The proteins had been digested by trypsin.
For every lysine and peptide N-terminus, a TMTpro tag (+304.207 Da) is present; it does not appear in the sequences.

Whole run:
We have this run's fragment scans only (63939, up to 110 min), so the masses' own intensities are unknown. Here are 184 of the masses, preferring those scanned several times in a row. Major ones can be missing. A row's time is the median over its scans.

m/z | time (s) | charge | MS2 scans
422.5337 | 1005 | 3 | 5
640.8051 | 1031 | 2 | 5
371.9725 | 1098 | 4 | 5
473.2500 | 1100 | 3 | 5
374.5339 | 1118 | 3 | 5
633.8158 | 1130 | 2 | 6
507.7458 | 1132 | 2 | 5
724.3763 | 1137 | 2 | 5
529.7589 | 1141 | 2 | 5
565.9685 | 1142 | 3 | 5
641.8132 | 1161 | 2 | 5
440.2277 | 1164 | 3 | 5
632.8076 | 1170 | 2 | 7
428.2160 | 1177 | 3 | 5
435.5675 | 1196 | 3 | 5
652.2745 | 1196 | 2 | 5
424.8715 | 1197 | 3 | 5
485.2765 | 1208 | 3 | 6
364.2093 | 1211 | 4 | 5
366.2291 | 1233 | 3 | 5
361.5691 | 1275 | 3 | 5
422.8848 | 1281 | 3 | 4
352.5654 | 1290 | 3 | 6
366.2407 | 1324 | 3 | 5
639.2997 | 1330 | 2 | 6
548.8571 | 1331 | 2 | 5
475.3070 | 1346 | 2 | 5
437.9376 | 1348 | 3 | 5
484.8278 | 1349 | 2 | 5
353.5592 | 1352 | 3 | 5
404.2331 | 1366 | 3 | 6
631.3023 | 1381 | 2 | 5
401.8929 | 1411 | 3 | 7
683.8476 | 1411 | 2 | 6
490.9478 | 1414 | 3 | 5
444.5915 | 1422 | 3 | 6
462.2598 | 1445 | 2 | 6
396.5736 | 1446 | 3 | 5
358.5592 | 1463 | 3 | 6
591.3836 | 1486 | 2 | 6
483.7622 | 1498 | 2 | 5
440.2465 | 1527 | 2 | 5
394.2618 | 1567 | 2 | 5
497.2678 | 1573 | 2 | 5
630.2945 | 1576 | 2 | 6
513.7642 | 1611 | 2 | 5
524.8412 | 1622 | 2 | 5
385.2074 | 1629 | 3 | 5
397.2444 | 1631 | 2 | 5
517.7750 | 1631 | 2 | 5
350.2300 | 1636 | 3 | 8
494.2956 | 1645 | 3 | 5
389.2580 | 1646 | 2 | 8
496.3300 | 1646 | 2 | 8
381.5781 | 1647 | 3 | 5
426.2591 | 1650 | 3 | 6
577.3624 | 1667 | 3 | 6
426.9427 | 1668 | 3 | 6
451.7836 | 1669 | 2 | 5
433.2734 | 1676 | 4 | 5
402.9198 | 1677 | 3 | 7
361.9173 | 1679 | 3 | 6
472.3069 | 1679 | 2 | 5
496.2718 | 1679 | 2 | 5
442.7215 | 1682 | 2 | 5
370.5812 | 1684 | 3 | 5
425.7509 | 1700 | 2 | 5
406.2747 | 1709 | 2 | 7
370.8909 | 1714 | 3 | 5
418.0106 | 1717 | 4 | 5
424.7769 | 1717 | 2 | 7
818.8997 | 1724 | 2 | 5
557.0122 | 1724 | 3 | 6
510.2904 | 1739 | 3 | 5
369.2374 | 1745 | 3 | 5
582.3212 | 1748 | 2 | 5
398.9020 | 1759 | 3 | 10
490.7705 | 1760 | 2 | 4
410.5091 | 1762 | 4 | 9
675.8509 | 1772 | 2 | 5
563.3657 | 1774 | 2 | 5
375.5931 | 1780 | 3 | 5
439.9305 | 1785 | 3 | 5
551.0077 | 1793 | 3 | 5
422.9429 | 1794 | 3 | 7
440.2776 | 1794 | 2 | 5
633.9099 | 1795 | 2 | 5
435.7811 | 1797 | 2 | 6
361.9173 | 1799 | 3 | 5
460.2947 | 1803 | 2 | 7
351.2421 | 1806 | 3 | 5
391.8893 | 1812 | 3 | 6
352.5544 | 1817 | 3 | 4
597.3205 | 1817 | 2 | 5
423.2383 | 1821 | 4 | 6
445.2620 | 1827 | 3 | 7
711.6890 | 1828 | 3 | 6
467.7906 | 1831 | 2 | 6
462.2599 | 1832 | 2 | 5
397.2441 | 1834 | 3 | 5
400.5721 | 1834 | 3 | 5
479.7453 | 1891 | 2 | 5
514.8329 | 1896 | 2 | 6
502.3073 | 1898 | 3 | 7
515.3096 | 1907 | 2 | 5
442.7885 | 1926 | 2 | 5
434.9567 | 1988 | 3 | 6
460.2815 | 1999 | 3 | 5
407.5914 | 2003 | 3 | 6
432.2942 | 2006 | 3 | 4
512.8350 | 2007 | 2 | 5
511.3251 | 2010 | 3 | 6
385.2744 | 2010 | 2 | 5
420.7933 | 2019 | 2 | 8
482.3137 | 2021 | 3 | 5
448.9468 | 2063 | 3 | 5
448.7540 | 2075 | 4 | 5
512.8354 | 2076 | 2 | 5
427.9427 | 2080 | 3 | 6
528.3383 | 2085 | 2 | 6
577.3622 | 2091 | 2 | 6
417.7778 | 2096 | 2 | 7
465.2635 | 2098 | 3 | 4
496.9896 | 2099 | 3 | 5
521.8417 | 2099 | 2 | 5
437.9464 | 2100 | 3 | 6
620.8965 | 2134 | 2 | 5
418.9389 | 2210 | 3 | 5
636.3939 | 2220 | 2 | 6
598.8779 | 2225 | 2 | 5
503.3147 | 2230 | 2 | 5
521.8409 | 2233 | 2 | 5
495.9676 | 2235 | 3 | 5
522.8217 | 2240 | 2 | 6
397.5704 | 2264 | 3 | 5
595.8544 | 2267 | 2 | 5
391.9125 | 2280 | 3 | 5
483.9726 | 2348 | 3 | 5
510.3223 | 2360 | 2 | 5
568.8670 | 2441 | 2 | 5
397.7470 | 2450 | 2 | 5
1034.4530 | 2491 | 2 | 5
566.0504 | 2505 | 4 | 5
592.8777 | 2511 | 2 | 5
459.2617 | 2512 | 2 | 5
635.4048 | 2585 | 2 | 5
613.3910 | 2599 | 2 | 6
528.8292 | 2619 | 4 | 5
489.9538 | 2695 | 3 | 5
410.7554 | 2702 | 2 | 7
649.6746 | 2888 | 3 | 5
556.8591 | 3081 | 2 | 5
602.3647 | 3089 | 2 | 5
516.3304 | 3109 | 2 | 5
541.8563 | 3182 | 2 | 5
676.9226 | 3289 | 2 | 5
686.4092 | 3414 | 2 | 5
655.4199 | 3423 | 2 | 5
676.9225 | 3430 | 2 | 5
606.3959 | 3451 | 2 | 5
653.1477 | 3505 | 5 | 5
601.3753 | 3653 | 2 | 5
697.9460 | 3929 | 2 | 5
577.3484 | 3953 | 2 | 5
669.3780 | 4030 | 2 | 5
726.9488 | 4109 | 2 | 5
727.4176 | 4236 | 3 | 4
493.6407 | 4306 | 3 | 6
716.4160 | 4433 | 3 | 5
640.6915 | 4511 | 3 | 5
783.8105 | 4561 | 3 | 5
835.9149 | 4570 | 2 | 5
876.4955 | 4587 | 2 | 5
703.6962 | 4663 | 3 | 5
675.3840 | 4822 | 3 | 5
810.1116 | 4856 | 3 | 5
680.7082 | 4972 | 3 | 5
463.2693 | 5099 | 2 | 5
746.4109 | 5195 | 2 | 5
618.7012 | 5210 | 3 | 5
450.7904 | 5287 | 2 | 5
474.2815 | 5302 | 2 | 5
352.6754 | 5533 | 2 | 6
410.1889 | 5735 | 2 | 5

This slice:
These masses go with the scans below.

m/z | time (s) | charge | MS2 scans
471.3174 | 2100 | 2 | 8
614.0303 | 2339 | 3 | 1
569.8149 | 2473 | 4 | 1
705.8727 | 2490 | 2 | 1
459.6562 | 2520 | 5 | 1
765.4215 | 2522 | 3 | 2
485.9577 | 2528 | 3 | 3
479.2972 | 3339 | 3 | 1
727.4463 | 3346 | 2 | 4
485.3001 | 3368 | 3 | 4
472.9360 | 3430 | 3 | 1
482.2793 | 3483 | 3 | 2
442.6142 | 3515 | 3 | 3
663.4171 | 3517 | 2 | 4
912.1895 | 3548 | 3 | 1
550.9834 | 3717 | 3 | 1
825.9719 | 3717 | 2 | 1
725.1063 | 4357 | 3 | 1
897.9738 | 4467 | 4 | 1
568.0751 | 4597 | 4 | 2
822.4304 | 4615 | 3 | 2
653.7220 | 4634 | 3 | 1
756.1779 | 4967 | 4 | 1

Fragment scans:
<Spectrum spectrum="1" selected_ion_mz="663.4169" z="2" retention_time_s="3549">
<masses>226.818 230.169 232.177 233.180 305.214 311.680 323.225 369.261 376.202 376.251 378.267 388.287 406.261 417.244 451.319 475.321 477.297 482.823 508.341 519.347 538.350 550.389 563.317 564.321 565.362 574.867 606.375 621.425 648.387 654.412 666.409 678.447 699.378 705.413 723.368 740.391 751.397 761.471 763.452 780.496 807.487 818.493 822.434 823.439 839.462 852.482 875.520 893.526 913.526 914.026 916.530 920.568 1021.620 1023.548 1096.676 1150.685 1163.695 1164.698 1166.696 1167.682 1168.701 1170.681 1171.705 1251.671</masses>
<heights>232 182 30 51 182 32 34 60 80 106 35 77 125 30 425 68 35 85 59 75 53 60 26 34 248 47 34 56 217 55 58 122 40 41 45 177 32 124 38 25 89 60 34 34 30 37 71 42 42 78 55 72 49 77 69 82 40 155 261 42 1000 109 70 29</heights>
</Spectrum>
Match: TLEGLGK
Reliability: very high
Close rivals: n/a
Fragment annotation: cleaved tag = 305.214, a1 = 378.267, b1 = 406.261, y1 = 451.319, y2 = 508.341, b2 = 519.347, y3 = 621.425, b3 = 648.387, precursor-H2O++ = 654.412, y4 = 678.447, b4 = 705.413, y5 = 807.487, b5 = 818.493, b6 = 875.520, y6 = 920.568

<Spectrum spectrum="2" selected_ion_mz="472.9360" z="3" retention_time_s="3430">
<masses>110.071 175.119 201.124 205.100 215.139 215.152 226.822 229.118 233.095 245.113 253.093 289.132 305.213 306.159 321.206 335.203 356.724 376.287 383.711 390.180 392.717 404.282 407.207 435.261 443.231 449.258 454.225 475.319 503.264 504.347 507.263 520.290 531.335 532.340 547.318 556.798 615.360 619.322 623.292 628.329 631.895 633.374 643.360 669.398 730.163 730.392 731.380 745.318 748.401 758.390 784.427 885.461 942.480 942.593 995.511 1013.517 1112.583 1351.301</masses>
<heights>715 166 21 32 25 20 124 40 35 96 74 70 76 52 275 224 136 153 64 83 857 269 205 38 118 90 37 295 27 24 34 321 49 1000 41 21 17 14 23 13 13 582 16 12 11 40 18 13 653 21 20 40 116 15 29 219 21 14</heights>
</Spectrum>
Match: VAGHDLLTMR
Reliability: very high
Close rivals: n/a
Fragment annotation: immonium H = 110.071, y1 = 175.119, internal DL-CO = 201.124, internal TM-CO = 205.100, internal LT = 215.139, internal DL = 229.118, internal TM = 233.095, internal HD = 253.093, y2-NH3 = 289.132, cleaved tag = 305.213, y2 = 306.159, b4++ = 335.203, a1 = 376.287, b5-H2O++ = 383.711, y3-NH3 = 390.180, b5++ = 392.717, b1 = 404.282, y3 = 407.207, y7++ = 443.231, b6++ = 449.258, b2 = 475.319, y4-NH3 = 503.264, a3 = 504.347, y9++ = 507.263, y4 = 520.290, b3 = 532.340, b8-H2O++ = 547.318, y5-H2O = 615.360, y5 = 633.374, b4 = 669.398, y6-H2O = 730.392, y6-NH3 = 731.380, y6 = 748.401, b5 = 784.427, y7 = 885.461, y8 = 942.480, y9-H2O = 995.511, y9 = 1013.517

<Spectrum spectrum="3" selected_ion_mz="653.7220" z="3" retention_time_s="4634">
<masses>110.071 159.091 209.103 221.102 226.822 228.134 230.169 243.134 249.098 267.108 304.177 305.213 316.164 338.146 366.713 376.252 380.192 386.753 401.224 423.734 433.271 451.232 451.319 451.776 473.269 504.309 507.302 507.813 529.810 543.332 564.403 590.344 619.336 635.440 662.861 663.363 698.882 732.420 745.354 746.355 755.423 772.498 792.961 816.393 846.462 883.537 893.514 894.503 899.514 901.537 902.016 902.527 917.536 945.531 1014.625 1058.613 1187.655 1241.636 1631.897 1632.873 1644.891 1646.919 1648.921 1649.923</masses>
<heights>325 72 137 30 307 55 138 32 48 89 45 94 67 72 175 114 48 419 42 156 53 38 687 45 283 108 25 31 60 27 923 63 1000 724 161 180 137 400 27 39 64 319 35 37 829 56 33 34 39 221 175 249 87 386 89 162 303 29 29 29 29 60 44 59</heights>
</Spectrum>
Match: AGADINVLEHALK
Reliability: very high
Close rivals: n/a
Fragment annotation: immonium H = 110.071, internal HA = 209.103, internal IN = 228.134, internal LE = 243.134, internal EH-H2O = 249.098, internal EH = 267.108, cleaved tag = 305.213, internal EHA = 338.146, b1 = 376.252, internal LEH = 380.192, y4++ = 386.753, b2 = 433.271, internal LEHA = 451.232, y1 = 451.319, b3 = 504.309, y6++ = 507.813, y2 = 564.403, b4 = 619.336, y3 = 635.440, b10++ = 662.861, b10++ isotope = 663.363, b5 = 732.420, y4 = 772.498, b6 = 846.462, y5-H2O = 883.537, y5 = 901.537, a7 = 917.536, b7 = 945.531, y6 = 1014.625, b8 = 1058.613, b9 = 1187.655

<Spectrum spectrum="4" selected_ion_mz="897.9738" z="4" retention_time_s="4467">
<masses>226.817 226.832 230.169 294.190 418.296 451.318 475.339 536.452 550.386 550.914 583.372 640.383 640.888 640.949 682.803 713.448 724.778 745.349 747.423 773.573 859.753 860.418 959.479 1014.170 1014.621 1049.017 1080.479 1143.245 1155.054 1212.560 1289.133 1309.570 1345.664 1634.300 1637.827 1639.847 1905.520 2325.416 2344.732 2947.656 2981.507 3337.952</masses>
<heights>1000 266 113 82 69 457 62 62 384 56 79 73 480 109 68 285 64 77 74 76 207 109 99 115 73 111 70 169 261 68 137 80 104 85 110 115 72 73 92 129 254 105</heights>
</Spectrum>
Match: IKVTDDPDYNRGGYGSDDLWYVK
Reliability: high
Close rivals: n/a
Fragment annotation: b1 = 418.296, y1 = 451.318, b3++ = 475.339, y2 = 550.386, b5++ = 583.372, b6++ = 640.888, y3 = 713.448, b18+++ = 859.753, b20+++ = 959.479, y15++ = 1049.017, y17++ = 1155.054, y18++ = 1212.560, b18++ = 1289.133, b19++ = 1345.664

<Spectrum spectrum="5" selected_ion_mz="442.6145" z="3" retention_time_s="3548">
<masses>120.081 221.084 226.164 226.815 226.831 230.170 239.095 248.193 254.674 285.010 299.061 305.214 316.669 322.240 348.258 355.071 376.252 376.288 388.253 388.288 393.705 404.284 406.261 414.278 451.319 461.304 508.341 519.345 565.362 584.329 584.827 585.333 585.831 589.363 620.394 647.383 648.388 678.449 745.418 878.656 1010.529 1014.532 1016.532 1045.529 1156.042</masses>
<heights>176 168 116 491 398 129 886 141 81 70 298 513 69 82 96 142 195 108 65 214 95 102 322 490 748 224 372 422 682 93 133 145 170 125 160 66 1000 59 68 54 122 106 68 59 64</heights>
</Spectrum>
Same neutral mass as scan 1, at another charge and at about the same time. Shared peaks include that scan's b1, b2, b3, y1, y2 and y4.
Match: TLEGLGK
Reliability: high
Close rivals: n/a
Fragment annotation: y1++ = 226.164, y2++ = 254.674, cleaved tag = 305.214, b1 = 406.261, y1 = 451.319, y2 = 508.341, b2 = 519.345, a3 = 620.394, b3 = 648.388, y4 = 678.449

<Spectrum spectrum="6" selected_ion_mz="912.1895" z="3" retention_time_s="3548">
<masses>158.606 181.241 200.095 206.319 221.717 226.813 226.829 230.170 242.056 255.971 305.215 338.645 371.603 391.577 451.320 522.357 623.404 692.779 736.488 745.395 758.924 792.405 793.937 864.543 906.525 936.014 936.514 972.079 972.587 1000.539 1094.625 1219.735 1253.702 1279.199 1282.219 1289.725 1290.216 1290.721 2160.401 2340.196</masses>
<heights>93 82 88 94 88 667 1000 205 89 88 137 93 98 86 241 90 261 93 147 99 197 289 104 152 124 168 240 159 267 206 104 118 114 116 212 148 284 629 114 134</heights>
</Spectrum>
Match: GSVEN(deam)GAYKAQGVQLTAK
Reliability: high
Close rivals: n/a
Fragment annotation: cleaved tag = 305.215, y1 = 451.320, y2 = 522.357, y3 = 623.404, y4 = 736.488, b5 = 792.405, b10++ = 793.937, y5 = 864.543, b13++ = 936.014, b13++ isotope = 936.514, y13++ = 972.079, y13++ isotope = 972.587, y9 = 1219.735

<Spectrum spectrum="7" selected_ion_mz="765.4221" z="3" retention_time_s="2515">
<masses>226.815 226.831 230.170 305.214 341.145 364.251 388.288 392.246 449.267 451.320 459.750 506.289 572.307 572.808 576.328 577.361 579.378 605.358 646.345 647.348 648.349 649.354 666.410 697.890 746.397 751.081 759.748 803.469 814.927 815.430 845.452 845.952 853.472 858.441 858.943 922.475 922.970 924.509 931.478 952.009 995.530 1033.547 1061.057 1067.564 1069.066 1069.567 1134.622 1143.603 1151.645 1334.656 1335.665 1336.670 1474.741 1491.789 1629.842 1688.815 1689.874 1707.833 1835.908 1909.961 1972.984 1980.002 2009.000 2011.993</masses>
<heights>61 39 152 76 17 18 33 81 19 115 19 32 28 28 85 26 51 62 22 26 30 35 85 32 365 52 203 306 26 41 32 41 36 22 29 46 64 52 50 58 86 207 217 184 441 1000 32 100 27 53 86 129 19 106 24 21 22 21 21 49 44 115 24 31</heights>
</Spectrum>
Match: SGGVTFAARPQDHSQK
Reliability: very high
Close rivals: n/a
Fragment annotation: cleaved tag = 305.214, internal PQD = 341.145, a1 = 364.251, b1 = 392.246, b2 = 449.267, y1 = 451.320, y5++ = 459.750, b3 = 506.289, y7++ = 572.307, y7++ isotope = 572.808, b9++ = 576.328, a4 = 577.361, y2 = 579.378, b4 = 605.358, y3 = 666.410, b12++ = 746.397, precursor-NH3+++ = 759.748, y4 = 803.469, b13++ = 814.927, b13++ isotope = 815.430, y12++ = 845.452, y12++ isotope = 845.952, b6 = 853.472, b14++ = 858.441, b14++ isotope = 858.943, b15++ = 922.475, b15++ isotope = 922.970, b7 = 924.509, y15++ = 952.009, b9-NH3 = 1134.622, y7 = 1143.603, b9 = 1151.645, b12 = 1491.789

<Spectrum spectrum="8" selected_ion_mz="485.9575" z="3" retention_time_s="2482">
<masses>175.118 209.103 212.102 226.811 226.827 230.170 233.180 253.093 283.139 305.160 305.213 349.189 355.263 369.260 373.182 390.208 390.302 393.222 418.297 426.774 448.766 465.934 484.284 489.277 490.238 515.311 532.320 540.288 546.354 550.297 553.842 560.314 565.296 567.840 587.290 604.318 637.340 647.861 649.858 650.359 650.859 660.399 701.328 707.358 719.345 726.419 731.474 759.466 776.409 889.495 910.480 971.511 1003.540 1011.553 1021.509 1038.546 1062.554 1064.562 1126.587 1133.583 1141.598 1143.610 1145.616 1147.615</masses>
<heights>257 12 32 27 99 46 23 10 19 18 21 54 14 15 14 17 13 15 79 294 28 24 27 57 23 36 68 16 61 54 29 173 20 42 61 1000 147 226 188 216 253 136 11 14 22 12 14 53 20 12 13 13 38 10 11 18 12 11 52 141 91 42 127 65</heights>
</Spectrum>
Match: KDPNAFR
Reliability: very high
Close rivals: n/a
Fragment annotation: y1 = 175.118, internal PNA = 283.139, y2-NH3 = 305.160, cleaved tag = 305.213, b1++ = 369.260, y3 = 393.222, b2++ = 426.774, y4-NH3 = 490.238, b4++ = 532.320, b5++ = 567.840, y5-NH3 = 587.290, y5 = 604.318, y6-H2O = 701.328, y6 = 719.345

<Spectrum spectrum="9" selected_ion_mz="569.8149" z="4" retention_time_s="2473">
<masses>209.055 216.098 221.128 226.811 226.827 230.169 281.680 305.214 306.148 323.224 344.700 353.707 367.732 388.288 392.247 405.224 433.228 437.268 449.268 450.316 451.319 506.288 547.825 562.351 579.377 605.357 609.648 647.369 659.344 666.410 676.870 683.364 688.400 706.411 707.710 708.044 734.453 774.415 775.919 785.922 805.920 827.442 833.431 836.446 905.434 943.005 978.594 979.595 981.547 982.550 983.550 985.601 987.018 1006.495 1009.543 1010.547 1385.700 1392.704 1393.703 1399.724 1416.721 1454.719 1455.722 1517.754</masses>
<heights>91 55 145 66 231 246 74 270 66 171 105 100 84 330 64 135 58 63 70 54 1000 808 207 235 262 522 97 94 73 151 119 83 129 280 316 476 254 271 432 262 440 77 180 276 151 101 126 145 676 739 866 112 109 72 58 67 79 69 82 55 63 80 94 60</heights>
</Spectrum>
Compared with scan 7, the neutral mass is about 18.01 Da lighter. Recurring here: scan 7's b1, b2, b3, b4, y1, y2 and y3. Shifted by that mass, divided by the ion's charge: scan 7's b13++ to 805.920, y12++ to 836.446, y15++ to 943.005.
Match: SGGVTFAARPQD(-h2o)HSQK
Reliability: moderate
Close rivals: n/a
Fragment annotation: y2-NH3++ = 281.680, cleaved tag = 305.214, b1 = 392.247, b2 = 449.268, y1 = 451.319, b3 = 506.288, y2-NH3 = 562.351, y2 = 579.377, b4 = 605.357, y3 = 666.410, y9++ = 676.870, b5-H2O = 688.400, b5 = 706.411, y11++ = 785.922, b13++ = 805.920, y12-H2O++ = 827.442, y12++ = 836.446, y15++ = 943.005

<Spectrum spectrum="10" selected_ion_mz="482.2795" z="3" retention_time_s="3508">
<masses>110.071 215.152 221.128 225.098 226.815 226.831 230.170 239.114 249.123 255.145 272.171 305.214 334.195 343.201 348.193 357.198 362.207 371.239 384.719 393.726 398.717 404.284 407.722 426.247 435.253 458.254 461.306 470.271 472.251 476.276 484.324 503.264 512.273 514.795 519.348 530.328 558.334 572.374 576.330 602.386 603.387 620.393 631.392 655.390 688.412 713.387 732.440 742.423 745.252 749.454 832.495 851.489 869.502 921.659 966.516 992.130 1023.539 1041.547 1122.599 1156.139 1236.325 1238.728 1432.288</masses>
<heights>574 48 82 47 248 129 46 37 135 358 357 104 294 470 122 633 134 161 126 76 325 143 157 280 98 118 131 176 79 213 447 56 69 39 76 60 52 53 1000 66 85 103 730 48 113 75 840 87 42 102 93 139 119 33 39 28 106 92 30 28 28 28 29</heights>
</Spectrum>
Match: VGN(deam)HTFLVPR
Reliability: very high
Close rivals: n/a
Fragment annotation: immonium H = 110.071, internal TF-CO = 221.128, internal HT = 239.114, internal TF = 249.123, y2-NH3 = 255.145, y2 = 272.171, cleaved tag = 305.214, b4-H2O++ = 348.193, b4++ = 357.198, internal TFL = 362.207, y3 = 371.239, b5-H2O++ = 398.717, b1 = 404.284, b5++ = 407.722, y7-H2O++ = 426.247, y7++ = 435.253, b2 = 461.306, b6-H2O++ = 472.251, precursor-H2O+++ = 476.276, y4 = 484.324, y9-H2O++ = 512.273, b3 = 576.330, y5 = 631.392, b4 = 713.387, y6 = 732.440, y7-H2O = 851.489, y7 = 869.502, y8-H2O = 966.516, y9-H2O = 1023.539, y9 = 1041.547

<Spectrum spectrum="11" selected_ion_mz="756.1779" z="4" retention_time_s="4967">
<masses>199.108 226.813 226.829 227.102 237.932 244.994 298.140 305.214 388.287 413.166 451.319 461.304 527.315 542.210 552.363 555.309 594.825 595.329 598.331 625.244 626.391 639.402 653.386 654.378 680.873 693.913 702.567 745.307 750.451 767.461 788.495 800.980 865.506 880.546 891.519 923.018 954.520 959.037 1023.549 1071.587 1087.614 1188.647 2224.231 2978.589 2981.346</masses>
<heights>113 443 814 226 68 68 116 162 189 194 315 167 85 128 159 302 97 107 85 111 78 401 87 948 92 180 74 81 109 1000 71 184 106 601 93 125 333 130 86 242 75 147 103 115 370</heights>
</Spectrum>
Match: SYVILPEADETLKWESTK
Reliability: very high
Close rivals: n/a
Fragment annotation: internal PE-CO = 199.108, internal PE = 227.102, internal PEA = 298.140, cleaved tag = 305.214, internal PEAD = 413.166, y1 = 451.319, a2 = 527.315, internal PEADE = 542.210, y2 = 552.363, b2 = 555.309, a3 = 626.391, y3 = 639.402, b3 = 654.378, y6++ = 693.913, y7++ = 750.451, b4 = 767.461, y8++ = 800.980, y9++ = 865.506, b5 = 880.546, y10++ = 923.018, y5 = 954.520, y13++ = 1071.587

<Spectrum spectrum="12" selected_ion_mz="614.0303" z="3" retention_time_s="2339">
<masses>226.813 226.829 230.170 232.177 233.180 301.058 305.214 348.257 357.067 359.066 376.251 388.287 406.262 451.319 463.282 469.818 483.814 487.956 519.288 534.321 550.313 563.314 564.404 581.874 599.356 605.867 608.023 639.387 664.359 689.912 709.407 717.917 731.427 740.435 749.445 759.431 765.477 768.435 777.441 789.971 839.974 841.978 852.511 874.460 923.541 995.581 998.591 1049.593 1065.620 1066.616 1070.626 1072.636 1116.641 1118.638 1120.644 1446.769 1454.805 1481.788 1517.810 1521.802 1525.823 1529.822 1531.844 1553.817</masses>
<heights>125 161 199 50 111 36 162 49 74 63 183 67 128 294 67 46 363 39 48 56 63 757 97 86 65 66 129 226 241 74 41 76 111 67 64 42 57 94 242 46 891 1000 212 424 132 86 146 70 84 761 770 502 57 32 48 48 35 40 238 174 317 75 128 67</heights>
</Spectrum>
Match: TQKPVDTTVSR
Reliability: very high
Close rivals: n/a
Fragment annotation: cleaved tag = 305.214, b1 = 406.262, b3++ = 483.814, b2 = 534.321, y5 = 563.314, b5++ = 581.874, precursor-H2O+++ = 608.023, b6++ = 639.387, b7++ = 689.912, y10-NH3++ = 709.407, y10++ = 717.917, b8-H2O++ = 731.427, b8++ = 740.435, b9++ = 789.971, y8 = 874.460

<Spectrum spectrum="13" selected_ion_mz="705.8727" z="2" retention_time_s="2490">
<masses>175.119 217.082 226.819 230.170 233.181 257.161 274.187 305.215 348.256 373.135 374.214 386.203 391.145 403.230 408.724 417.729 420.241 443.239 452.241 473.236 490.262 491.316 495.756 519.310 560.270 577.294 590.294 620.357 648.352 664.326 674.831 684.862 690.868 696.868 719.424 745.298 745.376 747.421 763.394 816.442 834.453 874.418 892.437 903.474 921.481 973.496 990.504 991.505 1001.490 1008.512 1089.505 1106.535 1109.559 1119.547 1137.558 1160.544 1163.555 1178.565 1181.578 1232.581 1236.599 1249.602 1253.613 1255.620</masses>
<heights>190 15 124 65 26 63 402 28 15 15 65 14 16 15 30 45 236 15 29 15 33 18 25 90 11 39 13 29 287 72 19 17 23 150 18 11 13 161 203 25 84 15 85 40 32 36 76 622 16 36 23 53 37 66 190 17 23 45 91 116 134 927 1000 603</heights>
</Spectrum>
Match: DVEVSSSEVR
Reliability: very high
Close rivals: n/a
Fragment annotation: y1 = 175.119, internal SE = 217.082, y2-NH3 = 257.161, y2 = 274.187, cleaved tag = 305.215, y3-NH3 = 386.203, internal SSSE = 391.145, y3 = 403.230, b1 = 420.241, y4-NH3 = 473.236, y4 = 490.262, a2 = 491.316, b2 = 519.310, y5-NH3 = 560.270, y5 = 577.294, a3 = 620.357, b3 = 648.352, y6 = 664.326, precursor-H2O++ = 696.868, a4 = 719.424, b4 = 747.421, y7 = 763.394, b5-H2O = 816.442, b5 = 834.453, y8-H2O = 874.418, y8 = 892.437, b6-H2O = 903.474, b6 = 921.481, y9-H2O = 973.496, b7-H2O = 990.504, y9 = 991.505, b7 = 1008.512, a8 = 1109.559, b8-H2O = 1119.547, b8 = 1137.558

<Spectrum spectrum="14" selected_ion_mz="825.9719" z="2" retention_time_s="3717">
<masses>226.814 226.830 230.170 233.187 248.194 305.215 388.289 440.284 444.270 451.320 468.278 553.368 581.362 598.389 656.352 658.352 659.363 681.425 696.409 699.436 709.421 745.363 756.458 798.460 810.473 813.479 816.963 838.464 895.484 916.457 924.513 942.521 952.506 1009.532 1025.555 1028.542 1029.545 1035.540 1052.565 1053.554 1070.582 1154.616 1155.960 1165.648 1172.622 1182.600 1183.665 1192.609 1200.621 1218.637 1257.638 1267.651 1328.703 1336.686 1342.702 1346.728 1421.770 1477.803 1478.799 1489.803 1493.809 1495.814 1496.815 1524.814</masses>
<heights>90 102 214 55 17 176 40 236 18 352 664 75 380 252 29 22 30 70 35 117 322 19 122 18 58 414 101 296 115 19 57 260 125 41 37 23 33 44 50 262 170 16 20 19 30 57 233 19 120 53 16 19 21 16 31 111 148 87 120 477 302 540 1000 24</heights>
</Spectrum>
Match: YLQEGGTFK
Reliability: very high
Close rivals: n/a
Fragment annotation: cleaved tag = 305.215, a1 = 440.284, y1 = 451.320, b1 = 468.278, a2 = 553.368, b2 = 581.362, y2 = 598.389, a3 = 681.425, y3 = 699.436, b3 = 709.421, y4 = 756.458, a4 = 810.473, y5 = 813.479, precursor-H2O++ = 816.963, b4 = 838.464, b5 = 895.484, y6-H2O = 924.513, y6 = 942.521, b6 = 952.506, a7 = 1025.555, b7-H2O = 1035.540, y7-H2O = 1052.565, b7 = 1053.554, y7 = 1070.582, y8-H2O = 1165.648, a8 = 1172.622, y8 = 1183.665, b8 = 1200.621

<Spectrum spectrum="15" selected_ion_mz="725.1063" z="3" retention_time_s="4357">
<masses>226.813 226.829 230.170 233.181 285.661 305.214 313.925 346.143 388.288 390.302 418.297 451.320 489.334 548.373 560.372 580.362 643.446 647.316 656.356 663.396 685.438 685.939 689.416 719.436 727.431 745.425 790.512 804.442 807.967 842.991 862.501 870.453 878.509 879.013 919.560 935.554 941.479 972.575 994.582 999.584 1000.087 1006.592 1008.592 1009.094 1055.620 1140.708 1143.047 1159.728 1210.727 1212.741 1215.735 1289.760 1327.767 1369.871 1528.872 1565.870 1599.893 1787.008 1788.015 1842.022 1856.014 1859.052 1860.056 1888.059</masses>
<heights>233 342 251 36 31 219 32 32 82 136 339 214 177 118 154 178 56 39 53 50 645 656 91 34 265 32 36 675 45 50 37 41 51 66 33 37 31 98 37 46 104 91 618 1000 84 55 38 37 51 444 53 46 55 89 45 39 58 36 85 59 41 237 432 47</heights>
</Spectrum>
Match: LAAQ(deam)DPLKFEK
Reliability: very high
Close rivals: n/a
Fragment annotation: cleaved tag = 305.214, a1 = 390.302, b1 = 418.297, y1 = 451.320, b2 = 489.334, b3 = 560.372, y2 = 580.362, internal PLK = 643.446, y6++ = 685.438, y6++ isotope = 685.939, b4 = 689.416, precursor-NH3+++ = 719.436, y3 = 727.431, internal PLKF = 790.512, b5 = 804.442, y9++ = 842.991, y10++ = 878.509, y10++ isotope = 879.013, internal PLKFE = 919.560, y4 = 1159.728, y6 = 1369.871

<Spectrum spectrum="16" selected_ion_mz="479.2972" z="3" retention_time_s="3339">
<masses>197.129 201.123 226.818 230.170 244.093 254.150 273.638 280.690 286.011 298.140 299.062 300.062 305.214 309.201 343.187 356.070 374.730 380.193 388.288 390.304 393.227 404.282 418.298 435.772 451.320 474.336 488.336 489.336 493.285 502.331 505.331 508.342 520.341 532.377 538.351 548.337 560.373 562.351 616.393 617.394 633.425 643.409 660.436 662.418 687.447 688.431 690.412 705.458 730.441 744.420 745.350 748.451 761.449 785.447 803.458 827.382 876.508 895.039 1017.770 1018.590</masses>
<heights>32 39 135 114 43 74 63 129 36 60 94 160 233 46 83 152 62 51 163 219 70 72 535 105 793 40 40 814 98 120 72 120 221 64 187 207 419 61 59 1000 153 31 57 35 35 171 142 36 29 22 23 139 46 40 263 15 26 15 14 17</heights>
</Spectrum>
Match: IAAGADIS(-h2o)K
Reliability: high
Close rivals: n/a
Fragment annotation: internal GAD = 244.093, internal DIS(-h2o) = 298.140, cleaved tag = 305.214, y4++ = 374.730, a1 = 390.304, b1 = 418.298, y1 = 451.320, b2 = 489.336, y2-H2O = 502.331, y2 = 520.341, a3 = 532.377, b3 = 560.373, y3-NH3 = 616.393, b4 = 617.394, y3 = 633.425, a5 = 660.436, b5 = 688.431, y4-H2O = 730.441, y4 = 748.451, b6-H2O = 785.447, b6 = 803.458, y6 = 876.508, y8 = 1018.590

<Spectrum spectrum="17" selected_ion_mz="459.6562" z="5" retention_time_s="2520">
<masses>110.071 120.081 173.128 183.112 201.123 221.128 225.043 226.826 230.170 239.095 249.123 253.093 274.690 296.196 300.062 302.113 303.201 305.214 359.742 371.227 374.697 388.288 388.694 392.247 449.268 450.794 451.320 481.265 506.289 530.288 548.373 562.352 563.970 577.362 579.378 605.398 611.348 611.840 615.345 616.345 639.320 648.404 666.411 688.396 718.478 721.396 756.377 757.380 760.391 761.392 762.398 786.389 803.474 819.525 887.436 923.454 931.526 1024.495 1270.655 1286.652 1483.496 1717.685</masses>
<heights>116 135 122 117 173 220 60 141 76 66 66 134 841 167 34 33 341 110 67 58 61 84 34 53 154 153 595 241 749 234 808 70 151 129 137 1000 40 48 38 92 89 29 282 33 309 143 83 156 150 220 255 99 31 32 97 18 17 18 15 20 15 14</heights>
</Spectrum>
Same neutral mass as scan 7, in a different charge state and at about the same time. Shared peaks include scan 7's b1, b2, b3, y1, y2, y3 and y4.
Match: SGGVTFAARPQDHSQK
Reliability: very high
Close rivals: n/a
Fragment annotation: immonium H = 110.071, immonium F = 120.081, cleaved tag = 305.214, b1 = 392.247, b2 = 449.268, y1 = 451.320, y10+++ = 481.265, b3 = 506.289, y11+++ = 530.288, y2-NH3 = 562.352, y12+++ = 563.970, y2 = 579.378, b10-NH3++ = 616.345, y3-H2O = 648.404, y3 = 666.411, b5-H2O = 688.396, y10++ = 721.396, y4 = 803.474

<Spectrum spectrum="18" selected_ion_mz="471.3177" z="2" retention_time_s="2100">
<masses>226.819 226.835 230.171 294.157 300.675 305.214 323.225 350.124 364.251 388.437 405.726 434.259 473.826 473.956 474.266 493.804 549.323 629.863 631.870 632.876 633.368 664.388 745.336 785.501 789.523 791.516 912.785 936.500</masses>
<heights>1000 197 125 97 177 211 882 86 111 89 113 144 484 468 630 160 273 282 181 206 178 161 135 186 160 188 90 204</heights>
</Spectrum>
Match: no peptide assigned

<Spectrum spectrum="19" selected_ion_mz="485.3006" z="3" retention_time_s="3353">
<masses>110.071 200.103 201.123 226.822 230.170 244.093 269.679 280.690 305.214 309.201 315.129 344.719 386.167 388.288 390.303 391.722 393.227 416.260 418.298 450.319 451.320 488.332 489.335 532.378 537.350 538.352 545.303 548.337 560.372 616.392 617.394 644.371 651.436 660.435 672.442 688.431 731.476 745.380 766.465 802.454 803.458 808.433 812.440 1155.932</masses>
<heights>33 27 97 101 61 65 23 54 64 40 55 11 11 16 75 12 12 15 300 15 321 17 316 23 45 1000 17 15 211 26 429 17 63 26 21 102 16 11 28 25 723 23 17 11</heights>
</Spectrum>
Against scan 16, the neutral mass is about 18.01 Da heavier. The peaks in common include scan 16's b1, b2, b3, b4, b5, b6 and y1. Moved by the same mass: that scan's y2 to 538.352, y3 to 651.436, y4 to 766.465.
Match: IAAGADISK
Reliability: very high
Close rivals: n/a
Fragment annotation: internal AAG = 200.103, internal IS = 201.123, internal GAD = 244.093, y2++ = 269.679, cleaved tag = 305.214, internal AGAD = 315.129, a1 = 390.303, b1 = 418.298, y1 = 451.320, b2 = 489.335, a3 = 532.378, y2 = 538.352, b3 = 560.372, b4 = 617.394, y3 = 651.436, a5 = 660.435, b5 = 688.431, y4 = 766.465, b6 = 803.458

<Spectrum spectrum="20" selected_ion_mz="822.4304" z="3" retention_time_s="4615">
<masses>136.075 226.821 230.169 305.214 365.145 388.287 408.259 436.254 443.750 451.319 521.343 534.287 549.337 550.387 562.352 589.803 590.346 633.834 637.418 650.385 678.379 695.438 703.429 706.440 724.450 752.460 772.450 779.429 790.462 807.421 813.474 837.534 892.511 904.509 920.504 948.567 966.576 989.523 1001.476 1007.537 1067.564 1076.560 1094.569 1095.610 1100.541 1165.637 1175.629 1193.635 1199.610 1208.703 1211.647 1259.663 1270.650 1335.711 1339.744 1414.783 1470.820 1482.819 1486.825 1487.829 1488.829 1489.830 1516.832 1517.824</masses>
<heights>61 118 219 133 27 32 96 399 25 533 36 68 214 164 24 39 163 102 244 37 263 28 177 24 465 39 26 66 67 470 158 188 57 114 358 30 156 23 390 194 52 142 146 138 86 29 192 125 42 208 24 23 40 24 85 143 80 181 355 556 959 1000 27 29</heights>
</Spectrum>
Match: DGIISNYQAVVPSTWNSGPR
Reliability: high
Close rivals: n/a
Fragment annotation: immonium Y = 136.075, cleaved tag = 305.214, a3 = 562.352, b3 = 590.346, b4 = 703.429, b5-H2O = 772.450, b5 = 790.462, b6 = 904.509, y9 = 1001.476, b7 = 1067.564, y10 = 1100.541, y11 = 1199.610, y12 = 1270.650

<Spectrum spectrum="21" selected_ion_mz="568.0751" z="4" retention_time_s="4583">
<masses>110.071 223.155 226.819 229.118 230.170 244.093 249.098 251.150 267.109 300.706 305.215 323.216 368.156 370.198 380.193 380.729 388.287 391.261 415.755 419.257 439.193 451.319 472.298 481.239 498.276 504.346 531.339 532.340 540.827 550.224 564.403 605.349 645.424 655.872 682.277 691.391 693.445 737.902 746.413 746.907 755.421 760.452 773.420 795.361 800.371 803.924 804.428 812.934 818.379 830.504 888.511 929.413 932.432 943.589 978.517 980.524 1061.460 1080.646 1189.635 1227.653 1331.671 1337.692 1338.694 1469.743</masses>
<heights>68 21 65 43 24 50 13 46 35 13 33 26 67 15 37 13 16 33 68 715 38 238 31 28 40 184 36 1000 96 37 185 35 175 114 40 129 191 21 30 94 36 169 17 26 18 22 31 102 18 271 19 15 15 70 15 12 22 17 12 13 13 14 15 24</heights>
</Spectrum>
Match: NLLDQATEHLHELK
Reliability: very high
Close rivals: n/a
Fragment annotation: immonium H = 110.071, internal HL-CO = 223.155, internal LD = 229.118, internal DQ = 244.093, internal EH-H2O = 249.098, internal HL = 251.150, internal EH = 267.109, cleaved tag = 305.215, internal TEH = 368.156, internal EHL = 380.193, a1 = 391.261, y4++ = 415.755, b1 = 419.257, internal ATEH = 439.193, y1 = 451.319, y5++ = 472.298, internal TEHL = 481.239, a2 = 504.346, b2 = 532.340, y6++ = 540.827, y2 = 564.403, y7++ = 605.349, b3 = 645.424, y8++ = 655.872, y9++ = 691.391, y3 = 693.445, y10-H2O++ = 746.413, y10-NH3++ = 746.907, y10++ = 755.421, b4 = 760.452, y11-H2O++ = 803.924, y11-NH3++ = 804.428, y11++ = 812.934, y4 = 830.504, b5 = 888.511, y5 = 943.589, y6 = 1080.646, b8 = 1189.635

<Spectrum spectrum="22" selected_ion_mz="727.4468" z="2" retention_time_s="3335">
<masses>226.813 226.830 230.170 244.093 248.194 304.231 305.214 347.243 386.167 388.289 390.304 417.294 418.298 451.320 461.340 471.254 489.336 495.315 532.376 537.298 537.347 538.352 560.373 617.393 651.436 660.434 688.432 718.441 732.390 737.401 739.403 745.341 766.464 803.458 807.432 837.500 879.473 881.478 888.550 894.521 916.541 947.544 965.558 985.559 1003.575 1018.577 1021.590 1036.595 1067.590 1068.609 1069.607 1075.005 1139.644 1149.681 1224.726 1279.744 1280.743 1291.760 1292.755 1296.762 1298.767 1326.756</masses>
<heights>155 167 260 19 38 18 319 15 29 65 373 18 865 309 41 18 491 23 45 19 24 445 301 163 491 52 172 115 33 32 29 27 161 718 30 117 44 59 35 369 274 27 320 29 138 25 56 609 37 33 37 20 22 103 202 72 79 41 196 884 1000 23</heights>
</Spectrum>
Same neutral mass as scan 19, at another charge and at about the same time. Recurring here: that scan's b3, b4, b5, b6, y1, y2, y3 and y4.
Match: IAAGADISK
Reliability: very high
Close rivals: n/a
Fragment annotation: internal GAD = 244.093, cleaved tag = 305.214, a1 = 390.304, b1 = 418.298, y1 = 451.320, a2 = 461.340, b2 = 489.336, a3 = 532.376, y2 = 538.352, b3 = 560.373, b4 = 617.393, y3 = 651.436, a5 = 660.434, b5 = 688.432, precursor-H2O++ = 718.441, y4 = 766.464, b6 = 803.458, y5 = 837.500, a7 = 888.550, y6 = 894.521, b7 = 916.541, y7-H2O = 947.544, y7 = 965.558, b8-H2O = 985.559, b8 = 1003.575, y8-H2O = 1018.577, y8 = 1036.595

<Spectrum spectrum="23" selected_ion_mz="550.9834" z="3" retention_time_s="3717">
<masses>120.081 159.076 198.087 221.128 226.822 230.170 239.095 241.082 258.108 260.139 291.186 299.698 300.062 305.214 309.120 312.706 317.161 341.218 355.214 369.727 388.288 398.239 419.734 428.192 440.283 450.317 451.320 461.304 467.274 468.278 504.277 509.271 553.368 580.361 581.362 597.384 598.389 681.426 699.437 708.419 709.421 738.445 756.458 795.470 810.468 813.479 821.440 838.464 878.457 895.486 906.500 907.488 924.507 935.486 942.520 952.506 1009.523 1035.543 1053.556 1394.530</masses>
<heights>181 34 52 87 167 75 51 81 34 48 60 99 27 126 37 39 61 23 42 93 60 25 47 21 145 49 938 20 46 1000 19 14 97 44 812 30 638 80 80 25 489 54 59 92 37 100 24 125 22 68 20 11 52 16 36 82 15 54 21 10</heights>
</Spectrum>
Same neutral mass as scan 14, in a different charge state and at about the same time. The peaks in common include scan 14's b6, b7, y1, y2, y3, y4, y5 and y6.
Match: YLQEGGTFK
Reliability: very high
Close rivals: n/a
Fragment annotation: immonium F = 120.081, internal GT = 159.076, internal QE = 258.108, y2-NH3++ = 291.186, y2++ = 299.698, cleaved tag = 305.214, y3-H2O++ = 341.218, y4-H2O++ = 369.727, y5-H2O++ = 398.239, a1 = 440.283, y1 = 451.320, b1 = 468.278, a2 = 553.368, b2 = 581.362, y2 = 598.389, a3 = 681.426, y3 = 699.437, b3 = 709.421, y4-H2O = 738.445, y4 = 756.458, y5-H2O = 795.470, a4 = 810.468, y5 = 813.479, b4-NH3 = 821.440, b4 = 838.464, b5-NH3 = 878.457, b5 = 895.486, y6-H2O = 924.507, b6-NH3 = 935.486, y6 = 942.520, b6 = 952.506, b7-H2O = 1035.543, b7 = 1053.556

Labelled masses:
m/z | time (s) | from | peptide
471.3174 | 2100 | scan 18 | not assigned
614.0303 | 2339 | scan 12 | TQKPVDTTVSR
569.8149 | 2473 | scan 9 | SGGVTFAARPQD(-h2o)HSQK (uncertain)
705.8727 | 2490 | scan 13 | DVEVSSSEVR
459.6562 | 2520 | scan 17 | SGGVTFAARPQDHSQK
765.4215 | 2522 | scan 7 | SGGVTFAARPQDHSQK
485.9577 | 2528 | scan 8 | KDPNAFR
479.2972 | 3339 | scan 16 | IAAGADIS(-h2o)K
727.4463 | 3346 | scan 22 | IAAGADISK
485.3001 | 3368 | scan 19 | IAAGADISK
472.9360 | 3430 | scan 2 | VAGHDLLTMR
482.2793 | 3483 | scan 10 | VGN(deam)HTFLVPR
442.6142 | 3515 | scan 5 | TLEGLGK
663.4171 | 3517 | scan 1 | TLEGLGK
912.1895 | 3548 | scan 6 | GSVEN(deam)GAYKAQGVQLTAK
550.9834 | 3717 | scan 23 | YLQEGGTFK
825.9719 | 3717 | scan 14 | YLQEGGTFK
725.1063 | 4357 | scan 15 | LAAQ(deam)DPLKFEK
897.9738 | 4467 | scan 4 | IKVTDDPDYNRGGYGSDDLWYVK
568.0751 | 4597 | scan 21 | NLLDQATEHLHELK
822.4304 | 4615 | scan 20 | DGIISNYQAVVPSTWNSGPR
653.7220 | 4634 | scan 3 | AGADINVLEHALK
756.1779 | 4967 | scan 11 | SYVILPEADETLKWESTK